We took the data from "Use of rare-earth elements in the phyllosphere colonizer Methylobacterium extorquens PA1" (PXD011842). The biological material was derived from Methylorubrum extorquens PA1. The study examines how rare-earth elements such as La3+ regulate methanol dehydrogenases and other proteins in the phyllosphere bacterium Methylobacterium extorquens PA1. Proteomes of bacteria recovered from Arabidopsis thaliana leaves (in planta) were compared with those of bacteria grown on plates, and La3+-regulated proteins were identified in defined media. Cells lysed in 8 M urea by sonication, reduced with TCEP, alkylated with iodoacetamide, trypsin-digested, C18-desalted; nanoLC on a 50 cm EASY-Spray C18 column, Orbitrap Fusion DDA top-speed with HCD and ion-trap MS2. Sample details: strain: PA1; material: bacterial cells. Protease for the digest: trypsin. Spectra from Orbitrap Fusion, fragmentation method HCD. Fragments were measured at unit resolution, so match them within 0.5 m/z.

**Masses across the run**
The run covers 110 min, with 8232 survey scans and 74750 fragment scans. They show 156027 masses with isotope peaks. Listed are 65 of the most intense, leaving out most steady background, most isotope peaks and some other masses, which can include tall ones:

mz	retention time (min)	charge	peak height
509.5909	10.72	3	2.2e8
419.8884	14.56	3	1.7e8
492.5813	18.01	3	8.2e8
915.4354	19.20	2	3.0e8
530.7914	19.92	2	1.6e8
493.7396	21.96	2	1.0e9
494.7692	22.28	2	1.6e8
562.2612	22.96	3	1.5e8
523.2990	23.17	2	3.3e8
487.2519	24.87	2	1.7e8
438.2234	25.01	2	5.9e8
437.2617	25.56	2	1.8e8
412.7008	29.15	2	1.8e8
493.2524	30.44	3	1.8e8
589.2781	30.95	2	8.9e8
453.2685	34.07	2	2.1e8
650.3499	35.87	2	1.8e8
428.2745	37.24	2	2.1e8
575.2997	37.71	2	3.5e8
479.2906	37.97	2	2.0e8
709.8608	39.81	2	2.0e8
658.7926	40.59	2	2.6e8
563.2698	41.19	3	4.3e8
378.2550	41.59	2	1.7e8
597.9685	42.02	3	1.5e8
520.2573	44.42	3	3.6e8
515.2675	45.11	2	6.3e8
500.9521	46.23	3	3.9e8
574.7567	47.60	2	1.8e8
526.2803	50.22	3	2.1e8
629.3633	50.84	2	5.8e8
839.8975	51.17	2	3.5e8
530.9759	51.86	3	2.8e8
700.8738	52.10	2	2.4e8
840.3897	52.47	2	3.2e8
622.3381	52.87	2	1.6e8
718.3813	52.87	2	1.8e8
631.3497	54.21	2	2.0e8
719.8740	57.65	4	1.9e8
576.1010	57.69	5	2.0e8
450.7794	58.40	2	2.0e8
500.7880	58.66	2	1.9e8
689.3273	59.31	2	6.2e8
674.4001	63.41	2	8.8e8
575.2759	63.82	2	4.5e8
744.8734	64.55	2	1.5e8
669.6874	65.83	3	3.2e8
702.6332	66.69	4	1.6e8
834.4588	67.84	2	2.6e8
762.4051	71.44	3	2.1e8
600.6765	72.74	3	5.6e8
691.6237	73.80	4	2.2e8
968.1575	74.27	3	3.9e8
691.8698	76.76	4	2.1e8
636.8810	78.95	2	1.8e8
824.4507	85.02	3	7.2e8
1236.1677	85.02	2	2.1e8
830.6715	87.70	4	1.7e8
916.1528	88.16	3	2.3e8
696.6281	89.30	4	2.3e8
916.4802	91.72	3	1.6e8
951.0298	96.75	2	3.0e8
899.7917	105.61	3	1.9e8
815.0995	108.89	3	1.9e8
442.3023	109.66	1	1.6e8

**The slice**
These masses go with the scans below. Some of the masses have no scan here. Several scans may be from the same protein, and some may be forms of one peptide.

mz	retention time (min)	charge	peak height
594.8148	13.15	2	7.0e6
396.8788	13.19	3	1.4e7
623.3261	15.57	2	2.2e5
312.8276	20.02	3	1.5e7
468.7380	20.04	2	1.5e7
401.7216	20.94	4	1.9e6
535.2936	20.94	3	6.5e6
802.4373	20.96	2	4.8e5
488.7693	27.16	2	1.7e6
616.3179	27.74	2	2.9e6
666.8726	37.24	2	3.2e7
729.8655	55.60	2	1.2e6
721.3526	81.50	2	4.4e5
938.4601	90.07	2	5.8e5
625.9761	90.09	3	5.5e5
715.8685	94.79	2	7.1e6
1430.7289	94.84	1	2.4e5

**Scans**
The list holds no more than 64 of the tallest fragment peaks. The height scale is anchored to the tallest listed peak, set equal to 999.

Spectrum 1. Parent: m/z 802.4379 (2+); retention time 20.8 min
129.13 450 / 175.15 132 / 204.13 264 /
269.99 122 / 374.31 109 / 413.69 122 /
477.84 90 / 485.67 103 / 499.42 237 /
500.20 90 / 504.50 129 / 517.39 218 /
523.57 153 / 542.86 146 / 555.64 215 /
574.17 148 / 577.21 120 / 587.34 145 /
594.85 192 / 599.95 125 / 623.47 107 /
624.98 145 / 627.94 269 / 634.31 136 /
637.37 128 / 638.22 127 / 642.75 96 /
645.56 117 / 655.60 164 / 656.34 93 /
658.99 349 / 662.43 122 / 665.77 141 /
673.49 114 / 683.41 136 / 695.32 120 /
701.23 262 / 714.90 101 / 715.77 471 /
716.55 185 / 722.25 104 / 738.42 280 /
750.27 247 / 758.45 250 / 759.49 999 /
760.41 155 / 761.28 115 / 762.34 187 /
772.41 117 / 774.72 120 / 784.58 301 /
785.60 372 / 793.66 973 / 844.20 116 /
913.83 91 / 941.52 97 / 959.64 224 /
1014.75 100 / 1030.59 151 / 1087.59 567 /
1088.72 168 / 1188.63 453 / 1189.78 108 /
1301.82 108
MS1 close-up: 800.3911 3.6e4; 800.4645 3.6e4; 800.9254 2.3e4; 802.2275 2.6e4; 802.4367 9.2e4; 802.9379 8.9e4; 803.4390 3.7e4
Peptide call: SSLKTGADKAAAEAVGK
Chance of being right: 0.99
Source protein: Large ribosomal subunit protein uL18 (rplR, A9W4S4, Methylorubrum extorquens)
Fragment assignments:
129.13  y1-H2O
175.15  b2
204.13  y2
374.31  y4
499.42  b5-H2O
517.39  b5
574.17  y6 or b6
594.85  y13^2
645.56  y7 or b7
658.99  y14^2
715.77  y15^2
793.66  precursor-H2O^2
941.52  b10-H2O or y10-H2O
959.64  y10 or b10
1030.59  y11 or b11
1087.59  y12
1088.72  y12 M+1
1188.63  y13
1189.78  y13 M+1
1301.82  b14

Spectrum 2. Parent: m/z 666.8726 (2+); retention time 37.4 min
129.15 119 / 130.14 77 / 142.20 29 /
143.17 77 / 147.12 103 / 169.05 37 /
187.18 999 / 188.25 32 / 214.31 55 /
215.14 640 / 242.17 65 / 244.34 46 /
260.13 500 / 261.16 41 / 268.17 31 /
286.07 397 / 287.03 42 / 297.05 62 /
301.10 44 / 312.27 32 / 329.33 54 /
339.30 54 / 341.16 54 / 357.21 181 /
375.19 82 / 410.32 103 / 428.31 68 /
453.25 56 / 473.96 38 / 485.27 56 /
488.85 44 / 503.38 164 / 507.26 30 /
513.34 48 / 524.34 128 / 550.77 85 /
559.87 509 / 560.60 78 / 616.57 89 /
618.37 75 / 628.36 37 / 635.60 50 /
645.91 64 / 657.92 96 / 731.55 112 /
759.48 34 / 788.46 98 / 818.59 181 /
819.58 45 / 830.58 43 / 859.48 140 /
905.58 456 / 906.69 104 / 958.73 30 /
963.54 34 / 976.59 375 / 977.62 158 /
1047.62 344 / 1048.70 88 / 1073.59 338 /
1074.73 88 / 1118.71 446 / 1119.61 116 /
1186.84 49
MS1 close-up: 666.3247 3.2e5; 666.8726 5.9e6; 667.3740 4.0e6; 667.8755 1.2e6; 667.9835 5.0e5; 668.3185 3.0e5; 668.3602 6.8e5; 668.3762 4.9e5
Peptide call: TLAAASSLDKDLK
Chance of being right: 0.99
Source protein: Large ribosomal subunit protein uL18 (rplR, A9W4S4, Methylorubrum extorquens)
Fragment assignments:
129.15  y1-H2O
147.12  y1
187.18  a2
215.14  b2
242.17  y2-H2O
260.13  y2
268.17  b3-H2O
286.07  b3
329.33  a4
339.30  b4-H2O
357.21  b4
375.19  y3
410.32  b5-H2O
428.31  b5
453.25  y8^2
485.27  y4-H2O
488.85  y9^2
503.38  y4
524.34  y10^2
559.87  y11^2
616.57  y12^2
618.37  y5
657.92  precursor-H2O^2
731.55  y6
818.59  y7
819.58  y7 M+1
830.58  b9
905.58  y8
906.69  y8 M+1
976.59  y9
977.62  y9 M+1
1047.62  y10
1048.70  y10 M+1
1073.59  b11
1074.73  b11 M+1
1118.71  y11
1119.61  y11 M+1

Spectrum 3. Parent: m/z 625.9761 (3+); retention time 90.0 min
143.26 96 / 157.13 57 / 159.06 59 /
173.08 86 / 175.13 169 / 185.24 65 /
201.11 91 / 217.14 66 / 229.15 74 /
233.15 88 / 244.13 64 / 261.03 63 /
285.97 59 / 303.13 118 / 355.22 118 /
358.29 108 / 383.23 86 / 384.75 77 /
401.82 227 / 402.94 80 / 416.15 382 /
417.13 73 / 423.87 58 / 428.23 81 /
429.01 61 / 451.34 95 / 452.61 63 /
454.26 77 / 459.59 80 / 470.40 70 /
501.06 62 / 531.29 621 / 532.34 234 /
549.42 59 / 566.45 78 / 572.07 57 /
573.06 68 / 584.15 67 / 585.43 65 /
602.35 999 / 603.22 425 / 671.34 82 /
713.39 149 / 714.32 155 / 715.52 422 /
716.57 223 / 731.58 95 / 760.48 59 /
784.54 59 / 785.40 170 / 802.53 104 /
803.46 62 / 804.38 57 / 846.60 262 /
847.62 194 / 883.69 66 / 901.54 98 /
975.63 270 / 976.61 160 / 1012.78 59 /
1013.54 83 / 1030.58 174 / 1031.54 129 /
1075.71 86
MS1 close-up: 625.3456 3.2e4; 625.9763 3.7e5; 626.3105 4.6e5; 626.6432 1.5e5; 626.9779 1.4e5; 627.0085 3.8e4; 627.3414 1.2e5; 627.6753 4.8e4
Peptide call: ETGISNEAVEMLADLQR
Chance of being right: 0.99
Source protein: Uncharacterized protein (KEC54_23535, A0A1P8QP89, Methylorubrum extorquens)
Fragment assignments:
157.13  y1-H2O
175.13  y1
303.13  y2
358.29  y6^2
383.23  b4-H2O
401.82  b8^2
416.15  y3
417.13  y3 M+1
423.87  y7^2
451.34  b9^2
470.40  b5-H2O
531.29  y4
532.34  y4 M+1
602.35  y5 or b6
713.39  b7-H2O
714.32  b7-NH3
715.52  y6
716.57  y6 M+1
802.53  b8
803.46  b8 M+1
846.60  y7
901.54  b9
975.63  y8
976.61  y8 M+1
1030.58  b10
1031.54  b10 M+1

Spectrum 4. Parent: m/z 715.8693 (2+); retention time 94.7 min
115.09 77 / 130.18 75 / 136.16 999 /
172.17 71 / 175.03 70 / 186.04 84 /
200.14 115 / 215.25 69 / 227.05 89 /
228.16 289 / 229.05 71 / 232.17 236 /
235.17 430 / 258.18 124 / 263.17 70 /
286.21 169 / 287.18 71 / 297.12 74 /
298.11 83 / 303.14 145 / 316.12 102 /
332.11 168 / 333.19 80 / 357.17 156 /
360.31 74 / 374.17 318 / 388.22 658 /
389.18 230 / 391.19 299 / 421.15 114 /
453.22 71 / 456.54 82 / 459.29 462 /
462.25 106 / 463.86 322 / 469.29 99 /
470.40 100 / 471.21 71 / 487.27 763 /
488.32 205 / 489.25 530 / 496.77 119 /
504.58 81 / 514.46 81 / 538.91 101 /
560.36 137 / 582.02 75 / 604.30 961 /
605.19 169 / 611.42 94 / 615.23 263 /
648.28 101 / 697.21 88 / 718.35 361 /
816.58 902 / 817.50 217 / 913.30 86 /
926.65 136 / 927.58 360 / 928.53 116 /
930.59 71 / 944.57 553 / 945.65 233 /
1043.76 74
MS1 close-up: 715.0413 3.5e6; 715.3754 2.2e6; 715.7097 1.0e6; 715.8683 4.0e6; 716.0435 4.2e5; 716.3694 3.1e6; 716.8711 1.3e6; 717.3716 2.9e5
Peptide call: [-17.0265]-QIYVQVIDDAAGR
Chance of being right: 0.99
Source protein: Large ribosomal subunit protein uL18 (rplR, A9W4S4, Methylorubrum extorquens)
Fragment assignments:
136.16  imm. Y
175.03  y1
215.25  y2-NH3
232.17  y2
286.21  y3-NH3
303.14  y3
357.17  y4-NH3
360.31  a3
374.17  y4
388.22  b3
389.18  b3 M+1
459.29  a4
469.29  b4-H2O
487.27  b4
488.32  b4 M+1
489.25  y5
604.30  y6
605.19  y6 M+1
615.23  b5
816.58  y8
817.50  y8 M+1
944.57  y9
945.65  y9 M+1
1043.76  y10

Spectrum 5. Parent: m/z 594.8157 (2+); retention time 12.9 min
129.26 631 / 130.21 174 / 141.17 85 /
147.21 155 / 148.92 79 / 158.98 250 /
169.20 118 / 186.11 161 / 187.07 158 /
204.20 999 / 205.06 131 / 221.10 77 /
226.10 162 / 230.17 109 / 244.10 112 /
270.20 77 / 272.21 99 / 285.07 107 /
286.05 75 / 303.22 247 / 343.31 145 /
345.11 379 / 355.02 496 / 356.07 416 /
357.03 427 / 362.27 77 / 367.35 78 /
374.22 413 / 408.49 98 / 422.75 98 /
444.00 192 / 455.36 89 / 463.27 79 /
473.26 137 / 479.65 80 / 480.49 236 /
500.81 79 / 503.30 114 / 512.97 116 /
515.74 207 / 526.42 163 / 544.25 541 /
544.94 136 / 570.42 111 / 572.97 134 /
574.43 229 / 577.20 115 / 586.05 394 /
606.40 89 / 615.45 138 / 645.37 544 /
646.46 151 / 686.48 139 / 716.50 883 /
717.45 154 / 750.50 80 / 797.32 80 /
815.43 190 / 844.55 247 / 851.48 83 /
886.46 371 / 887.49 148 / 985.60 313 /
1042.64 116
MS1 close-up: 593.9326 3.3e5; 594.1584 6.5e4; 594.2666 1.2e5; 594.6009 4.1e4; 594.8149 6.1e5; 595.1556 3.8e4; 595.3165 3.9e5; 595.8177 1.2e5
Against scan 1, the neutral mass is about 415.24 Da lighter. Recurring here: that scan's y2 and y4. Shifted by that mass: scan 1's b14 to 886.46 (b10 here).
Peptide call: TGADKAAAEAVGK
Chance of being right: 0.99
Source protein: Large ribosomal subunit protein uL18 (rplR, A9W4S4, Methylorubrum extorquens)
Fragment assignments:
129.26  y1-H2O
141.17  b2-H2O
147.21  y1
158.98  b2
186.11  y2-H2O
204.20  y2
230.17  b3
303.22  y3
345.11  b4
374.22  y4
422.75  y9^2
444.00  b10^2
455.36  b5-H2O
473.26  b5
480.49  y10^2
503.30  y5
515.74  y11^2
526.42  b6-H2O
544.25  b6
574.43  y6
586.05  precursor-H2O^2
615.45  b7
645.37  y7
646.46  y7 M+1
686.48  b8
716.50  y8
717.45  y8 M+1
797.32  b9-H2O
815.43  b9
844.55  y9
886.46  b10
887.49  b10 M+1
985.60  b11
1042.64  b12

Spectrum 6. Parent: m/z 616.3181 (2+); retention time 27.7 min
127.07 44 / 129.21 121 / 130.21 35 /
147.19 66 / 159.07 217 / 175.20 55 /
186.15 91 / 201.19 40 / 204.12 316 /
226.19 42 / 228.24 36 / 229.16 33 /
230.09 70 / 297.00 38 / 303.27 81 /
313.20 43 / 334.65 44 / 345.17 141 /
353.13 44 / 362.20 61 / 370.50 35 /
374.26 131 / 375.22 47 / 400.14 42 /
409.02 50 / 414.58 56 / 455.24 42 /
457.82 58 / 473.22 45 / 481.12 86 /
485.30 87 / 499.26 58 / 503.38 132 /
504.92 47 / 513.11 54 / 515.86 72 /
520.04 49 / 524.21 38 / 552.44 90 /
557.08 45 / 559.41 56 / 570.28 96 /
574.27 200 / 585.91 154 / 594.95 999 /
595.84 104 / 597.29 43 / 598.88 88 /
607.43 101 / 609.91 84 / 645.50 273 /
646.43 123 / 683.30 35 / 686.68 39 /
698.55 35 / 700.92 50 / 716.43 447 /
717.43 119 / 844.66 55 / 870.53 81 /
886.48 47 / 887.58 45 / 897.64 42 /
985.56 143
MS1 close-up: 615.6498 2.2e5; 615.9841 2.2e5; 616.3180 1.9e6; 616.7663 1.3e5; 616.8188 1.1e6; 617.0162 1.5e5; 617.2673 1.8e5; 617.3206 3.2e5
Relative to scan 5, this peptide measures about 43.00 Da heavier. Recurring here: scan 5's y1, y2, y3, y4, y5, y6, y7 and y8.
Peptide call: TGADK[+43.0058]AAAEAVGK
Chance of being right: 0.90
Source protein: Large ribosomal subunit protein uL18 (rplR, A9W4S4, Methylorubrum extorquens)
Fragment assignments:
129.21  y1-H2O
147.19  y1
159.07  b2
186.15  y2-H2O
204.12  y2
230.09  b3
303.27  y3
345.17  b4
374.26  y4
375.22  y4 M+1
485.30  y5-H2O
499.26  b5-NH3
503.38  y5
570.28  b6-NH3
574.27  y6
607.43  precursor-H2O^2
645.50  y7
646.43  y7 M+1
716.43  y8
717.43  y8 M+1
870.53  y9-NH3
985.56  y10-NH3

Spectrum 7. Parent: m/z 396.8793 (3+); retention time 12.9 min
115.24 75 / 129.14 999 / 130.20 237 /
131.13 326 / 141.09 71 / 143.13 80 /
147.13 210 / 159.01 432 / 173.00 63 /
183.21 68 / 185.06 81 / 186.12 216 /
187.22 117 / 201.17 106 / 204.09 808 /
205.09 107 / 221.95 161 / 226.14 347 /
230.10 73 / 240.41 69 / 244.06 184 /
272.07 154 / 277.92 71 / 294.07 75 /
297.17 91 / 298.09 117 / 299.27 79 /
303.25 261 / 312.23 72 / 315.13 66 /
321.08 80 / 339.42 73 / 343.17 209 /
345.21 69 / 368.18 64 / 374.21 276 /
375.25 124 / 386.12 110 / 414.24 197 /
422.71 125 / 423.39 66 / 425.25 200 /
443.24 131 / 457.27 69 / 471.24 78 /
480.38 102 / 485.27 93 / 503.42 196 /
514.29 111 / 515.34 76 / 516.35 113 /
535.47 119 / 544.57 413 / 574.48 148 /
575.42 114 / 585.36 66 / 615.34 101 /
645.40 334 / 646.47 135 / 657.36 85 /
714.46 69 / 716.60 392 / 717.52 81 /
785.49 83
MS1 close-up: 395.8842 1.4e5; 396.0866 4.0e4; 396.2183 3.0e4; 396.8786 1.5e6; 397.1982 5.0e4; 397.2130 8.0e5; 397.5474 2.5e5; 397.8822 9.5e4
The same neutral mass as scan 5, in a different charge state and at about the same time. The peaks in common include scan 5's y3, y4, y5, y6, y7, y8, y9^2 and y10^2.
Peptide call: TGADKAAAEAVGK
Chance of being right: 0.99
Source protein: Large ribosomal subunit protein uL18 (rplR, A9W4S4, Methylorubrum extorquens)
Fragment assignments:
129.14  y1-H2O
131.13  a2
141.09  b2-H2O
147.13  y1
159.01  b2
186.12  y2-H2O
204.09  y2
230.10  b3
303.25  y3
345.21  b4
374.21  y4
422.71  y9^2
480.38  y10^2
503.42  y5
544.57  y12^2
574.48  y6
615.34  b7
645.40  y7
646.47  y7 M+1
716.60  y8
717.52  y8 M+1

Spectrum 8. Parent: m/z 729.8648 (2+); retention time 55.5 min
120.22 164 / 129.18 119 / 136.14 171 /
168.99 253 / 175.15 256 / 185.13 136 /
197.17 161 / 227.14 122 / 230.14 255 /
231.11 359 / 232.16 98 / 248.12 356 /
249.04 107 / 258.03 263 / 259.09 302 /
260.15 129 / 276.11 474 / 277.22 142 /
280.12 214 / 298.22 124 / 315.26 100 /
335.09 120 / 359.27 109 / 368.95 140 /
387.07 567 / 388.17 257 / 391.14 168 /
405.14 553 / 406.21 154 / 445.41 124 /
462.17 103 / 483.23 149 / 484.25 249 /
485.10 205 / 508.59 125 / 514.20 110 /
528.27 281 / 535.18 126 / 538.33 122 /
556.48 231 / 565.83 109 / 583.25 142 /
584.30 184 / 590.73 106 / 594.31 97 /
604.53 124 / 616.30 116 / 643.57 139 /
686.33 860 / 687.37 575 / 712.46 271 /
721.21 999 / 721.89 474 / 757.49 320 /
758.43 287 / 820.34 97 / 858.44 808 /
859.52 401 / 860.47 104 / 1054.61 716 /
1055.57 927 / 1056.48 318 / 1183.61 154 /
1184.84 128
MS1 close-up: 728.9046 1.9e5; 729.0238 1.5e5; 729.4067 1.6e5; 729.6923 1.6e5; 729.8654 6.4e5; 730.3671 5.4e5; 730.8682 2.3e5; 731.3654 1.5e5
Peptide call: QFEPVTAPGLEDR
Chance of being right: 0.99
Source protein: Uncharacterized protein (KEC54_23535, A0A1P8QP89, Methylorubrum extorquens)
Fragment assignments:
120.22  imm. F
175.15  y1
248.12  a2
259.09  b2-NH3
276.11  b2
405.14  b3
406.21  b3 M+1
484.25  b4-H2O
583.25  b5-H2O
584.30  b5-NH3
686.33  y6
721.21  precursor-H2O^2
757.49  y7
858.44  y8
859.52  y8 M+1
1054.61  y10
1183.61  y11

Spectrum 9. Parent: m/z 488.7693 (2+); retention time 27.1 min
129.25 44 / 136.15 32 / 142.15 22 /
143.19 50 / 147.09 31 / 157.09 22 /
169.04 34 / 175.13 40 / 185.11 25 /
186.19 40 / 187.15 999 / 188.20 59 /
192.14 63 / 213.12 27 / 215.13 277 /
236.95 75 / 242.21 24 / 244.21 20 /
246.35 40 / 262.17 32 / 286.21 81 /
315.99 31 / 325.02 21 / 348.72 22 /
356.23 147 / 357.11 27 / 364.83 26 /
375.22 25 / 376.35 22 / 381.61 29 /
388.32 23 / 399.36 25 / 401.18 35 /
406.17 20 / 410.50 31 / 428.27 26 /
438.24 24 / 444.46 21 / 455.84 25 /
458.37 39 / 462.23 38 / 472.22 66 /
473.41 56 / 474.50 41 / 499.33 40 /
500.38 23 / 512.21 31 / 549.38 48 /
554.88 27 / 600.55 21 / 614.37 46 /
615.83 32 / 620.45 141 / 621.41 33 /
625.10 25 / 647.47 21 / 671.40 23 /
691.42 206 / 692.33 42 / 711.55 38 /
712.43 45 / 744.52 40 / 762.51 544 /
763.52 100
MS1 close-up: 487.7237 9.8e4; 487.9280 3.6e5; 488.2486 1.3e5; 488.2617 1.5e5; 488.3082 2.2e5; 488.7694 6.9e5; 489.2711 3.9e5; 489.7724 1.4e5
Relative to scan 2, the neutral mass is about 356.21 Da lighter. Recurring here: that scan's b2, b3, b5 and y1. Moved by the same mass: that scan's y5 to 262.17 (y2 here), y6 to 375.22 (y3 here), y7 to 462.23 (y4 here), y8 to 549.38 (y5 here), y9 to 620.45 (y6 here).
Peptide call: TLAAASSLDK
Chance of being right: 0.99
Source protein: Large ribosomal subunit protein uL18 (rplR, A9W4S4, Methylorubrum extorquens)
Fragment assignments:
147.09  y1
187.15  a2
215.13  b2
244.21  y2-H2O
262.17  y2
286.21  b3
375.22  y3
428.27  b5
462.23  y4
549.38  y5
620.45  y6
621.41  y6 M+1
691.42  y7
692.33  y7 M+1
744.52  y8-H2O
762.51  y8
763.52  y8 M+1

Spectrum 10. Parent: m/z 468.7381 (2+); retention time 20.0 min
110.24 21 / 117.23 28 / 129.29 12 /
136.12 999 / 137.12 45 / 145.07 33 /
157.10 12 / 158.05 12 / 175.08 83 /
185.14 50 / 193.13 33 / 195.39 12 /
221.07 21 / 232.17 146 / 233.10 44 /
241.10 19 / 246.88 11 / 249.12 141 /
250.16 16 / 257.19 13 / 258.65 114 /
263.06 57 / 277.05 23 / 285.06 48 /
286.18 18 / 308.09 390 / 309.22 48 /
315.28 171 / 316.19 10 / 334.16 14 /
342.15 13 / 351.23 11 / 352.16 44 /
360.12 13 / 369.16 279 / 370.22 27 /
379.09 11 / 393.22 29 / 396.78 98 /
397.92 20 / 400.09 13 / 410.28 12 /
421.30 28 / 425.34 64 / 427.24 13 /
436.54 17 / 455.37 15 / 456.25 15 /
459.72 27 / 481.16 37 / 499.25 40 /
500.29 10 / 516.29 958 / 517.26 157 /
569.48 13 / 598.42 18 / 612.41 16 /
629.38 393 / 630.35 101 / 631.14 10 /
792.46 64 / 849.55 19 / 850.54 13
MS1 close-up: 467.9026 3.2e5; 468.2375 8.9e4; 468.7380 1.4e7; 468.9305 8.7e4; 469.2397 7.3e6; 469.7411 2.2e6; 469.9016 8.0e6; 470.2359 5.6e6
Peptide call: SGYIFHGR
Chance of being right: 0.99
Source protein: Large ribosomal subunit protein uL18 (rplR, A9W4S4, Methylorubrum extorquens)
Fragment assignments:
110.24  imm. H
117.23  a2
136.12  imm. Y
145.07  b2
175.08  y1
232.17  y2
258.65  y4^2
308.09  b3
315.28  y5^2
352.16  y3-NH3
369.16  y3
370.22  y3 M+1
393.22  a4
396.78  y6^2
421.30  b4
425.34  y7^2
459.72  precursor-H2O^2
499.25  y4-NH3
500.29  y4-NH3 M+1
516.29  y4
517.26  y4 M+1
629.38  y5
630.35  y5 M+1
792.46  y6

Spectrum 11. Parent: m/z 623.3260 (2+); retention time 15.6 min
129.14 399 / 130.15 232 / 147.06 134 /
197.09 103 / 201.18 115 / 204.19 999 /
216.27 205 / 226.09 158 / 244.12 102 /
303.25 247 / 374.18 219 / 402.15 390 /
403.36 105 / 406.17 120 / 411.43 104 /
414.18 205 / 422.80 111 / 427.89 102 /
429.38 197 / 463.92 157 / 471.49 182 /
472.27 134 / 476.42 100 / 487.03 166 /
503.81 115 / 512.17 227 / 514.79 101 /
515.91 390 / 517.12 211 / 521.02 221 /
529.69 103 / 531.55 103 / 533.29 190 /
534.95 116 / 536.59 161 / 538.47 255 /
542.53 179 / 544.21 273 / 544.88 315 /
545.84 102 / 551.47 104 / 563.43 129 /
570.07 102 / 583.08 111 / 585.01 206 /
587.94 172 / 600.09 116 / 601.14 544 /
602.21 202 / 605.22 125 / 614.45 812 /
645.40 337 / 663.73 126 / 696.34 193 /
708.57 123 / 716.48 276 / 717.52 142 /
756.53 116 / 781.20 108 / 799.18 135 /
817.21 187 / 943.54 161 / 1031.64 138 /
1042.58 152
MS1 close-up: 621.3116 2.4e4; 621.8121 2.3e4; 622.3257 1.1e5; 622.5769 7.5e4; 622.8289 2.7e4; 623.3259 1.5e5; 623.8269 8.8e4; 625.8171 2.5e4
Relative to scan 5, the neutral mass is about 57.02 Da heavier. Recurring here: scan 5's y1, y2, y3, y7, y8, y9^2 and y11^2. Moved by the same mass: that scan's b2 to 216.27, b4 to 402.15, b10 to 943.54, b11 to 1042.58.
Peptide call: [+57.0215]-TGADKAAAEAVGK
Chance of being right: 0.90
Source protein: Large ribosomal subunit protein uL18 (rplR, A9W4S4, Methylorubrum extorquens)
Fragment assignments:
129.14  y1-H2O
147.06  y1
204.19  y2
216.27  b2
303.25  y3
374.18  a4 or y4
402.15  b4
422.80  y9^2
515.91  y11^2
614.45  precursor-H2O^2
645.40  y7
716.48  y8
717.52  y8 M+1
943.54  b10
1042.58  b11

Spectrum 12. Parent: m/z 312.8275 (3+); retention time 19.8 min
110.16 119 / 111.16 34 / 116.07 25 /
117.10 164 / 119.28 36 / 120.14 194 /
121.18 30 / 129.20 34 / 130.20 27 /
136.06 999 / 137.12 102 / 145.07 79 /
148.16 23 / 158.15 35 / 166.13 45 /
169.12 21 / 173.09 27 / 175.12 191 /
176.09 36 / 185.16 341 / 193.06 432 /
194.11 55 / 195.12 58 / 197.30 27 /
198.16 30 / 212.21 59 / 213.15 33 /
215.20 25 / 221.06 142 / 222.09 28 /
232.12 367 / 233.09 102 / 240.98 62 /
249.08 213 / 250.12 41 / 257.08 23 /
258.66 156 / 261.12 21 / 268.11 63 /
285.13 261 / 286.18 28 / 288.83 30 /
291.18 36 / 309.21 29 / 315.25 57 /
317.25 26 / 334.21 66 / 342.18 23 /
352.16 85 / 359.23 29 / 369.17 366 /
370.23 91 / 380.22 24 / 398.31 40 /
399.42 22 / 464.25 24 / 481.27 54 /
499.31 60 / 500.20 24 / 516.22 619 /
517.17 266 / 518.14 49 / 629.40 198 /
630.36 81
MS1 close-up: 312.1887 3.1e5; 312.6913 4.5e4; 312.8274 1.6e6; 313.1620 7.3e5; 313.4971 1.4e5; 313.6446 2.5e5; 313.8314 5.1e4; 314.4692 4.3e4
The same neutral mass as scan 10, in a different charge state and at about the same time. The peaks in common include that scan's b2, y1, y2, y3, y4, y4^2 and y5.
Peptide call: SGYIFHGR
Chance of being right: 0.99
Source protein: Large ribosomal subunit protein uL18 (rplR, A9W4S4, Methylorubrum extorquens)
Fragment assignments:
110.16  imm. H
117.10  a2
120.14  imm. F
136.06  imm. Y
145.07  b2
175.12  y1
185.16  y3^2
232.12  y2
258.66  y4^2
285.13  b5^2
352.16  y3-NH3
369.17  y3
370.23  y3 M+1
516.22  y4
517.17  y4 M+1
629.40  y5
630.36  y5 M+1

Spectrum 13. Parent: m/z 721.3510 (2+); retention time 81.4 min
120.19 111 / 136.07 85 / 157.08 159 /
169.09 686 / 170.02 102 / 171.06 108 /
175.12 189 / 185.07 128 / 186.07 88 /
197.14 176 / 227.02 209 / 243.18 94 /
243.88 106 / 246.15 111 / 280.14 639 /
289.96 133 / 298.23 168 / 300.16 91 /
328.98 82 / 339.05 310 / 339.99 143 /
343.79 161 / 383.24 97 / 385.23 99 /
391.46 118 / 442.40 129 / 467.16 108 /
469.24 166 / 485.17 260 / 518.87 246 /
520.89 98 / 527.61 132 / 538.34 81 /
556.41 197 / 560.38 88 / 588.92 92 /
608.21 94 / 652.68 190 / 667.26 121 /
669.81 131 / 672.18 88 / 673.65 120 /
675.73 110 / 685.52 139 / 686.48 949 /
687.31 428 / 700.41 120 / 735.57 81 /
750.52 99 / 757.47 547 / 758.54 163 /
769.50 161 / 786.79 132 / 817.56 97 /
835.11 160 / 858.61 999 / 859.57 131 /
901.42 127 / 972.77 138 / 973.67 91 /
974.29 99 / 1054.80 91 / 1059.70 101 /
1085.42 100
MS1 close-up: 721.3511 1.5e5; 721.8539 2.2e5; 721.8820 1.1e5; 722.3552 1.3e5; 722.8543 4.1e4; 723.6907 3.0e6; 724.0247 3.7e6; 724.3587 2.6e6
Compared with scan 8, the neutral mass is about 17.03 Da lighter. Recurring here: that scan's y1, y6, y7, y8 and y10.
Peptide call: [-17.0265]-QFEPVTAPGLEDR
Chance of being right: 0.99
Source protein: Uncharacterized protein (KEC54_23535, A0A1P8QP89, Methylorubrum extorquens)
Fragment assignments:
120.19  imm. F
157.08  y1-H2O
175.12  y1
343.79  y6^2
467.16  b4-H2O
485.17  b4
556.41  a5
685.52  b6
686.48  y6
687.31  y6 M+1
757.47  y7
758.54  y7 M+1
858.61  y8
859.57  y8 M+1
1054.80  y10

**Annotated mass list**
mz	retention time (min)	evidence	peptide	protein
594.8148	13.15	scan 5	TGADKAAAEAVGK	rplR
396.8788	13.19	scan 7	TGADKAAAEAVGK	rplR
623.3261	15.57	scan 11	[+57.0215]-TGADKAAAEAVGK	rplR
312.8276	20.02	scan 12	SGYIFHGR	rplR
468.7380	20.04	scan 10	SGYIFHGR	rplR
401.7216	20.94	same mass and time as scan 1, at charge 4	SSLKTGADKAAAEAVGK	rplR
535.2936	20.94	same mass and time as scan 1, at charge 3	SSLKTGADKAAAEAVGK	rplR
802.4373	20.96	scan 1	SSLKTGADKAAAEAVGK	rplR
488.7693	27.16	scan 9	TLAAASSLDK	rplR
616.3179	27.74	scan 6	TGADK[+43.0058]AAAEAVGK	rplR
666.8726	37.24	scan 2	TLAAASSLDKDLK	rplR
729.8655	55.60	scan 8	QFEPVTAPGLEDR	Uncharacterized protein (A0A1P8QP89)
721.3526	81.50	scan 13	[-17.0265]-QFEPVTAPGLEDR	Uncharacterized protein (A0A1P8QP89)
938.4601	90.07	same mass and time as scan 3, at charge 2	ETGISNEAVEMLADLQR	Uncharacterized protein (A0A1P8QP89)
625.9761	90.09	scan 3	ETGISNEAVEMLADLQR	Uncharacterized protein (A0A1P8QP89)
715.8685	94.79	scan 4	[-17.0265]-QIYVQVIDDAAGR	rplR
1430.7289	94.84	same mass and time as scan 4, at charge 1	[-17.0265]-QIYVQVIDDAAGR	rplR

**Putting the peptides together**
- Scans 1, 2, 4, 5, 6, 7, 9, 10, 11 and 12: 6 peptides of Large ribosomal subunit protein uL18 (rplR, A9W4S4, Methylorubrum extorquens). These scans cover residues 37-79 and 98-105 of its 120 residues.
- Scans 3, 8 and 13: 2 peptides of Uncharacterized protein (KEC54_23535, A0A1P8QP89, Methylorubrum extorquens). These scans cover residues 89-101 and 108-124 of its 129 residues.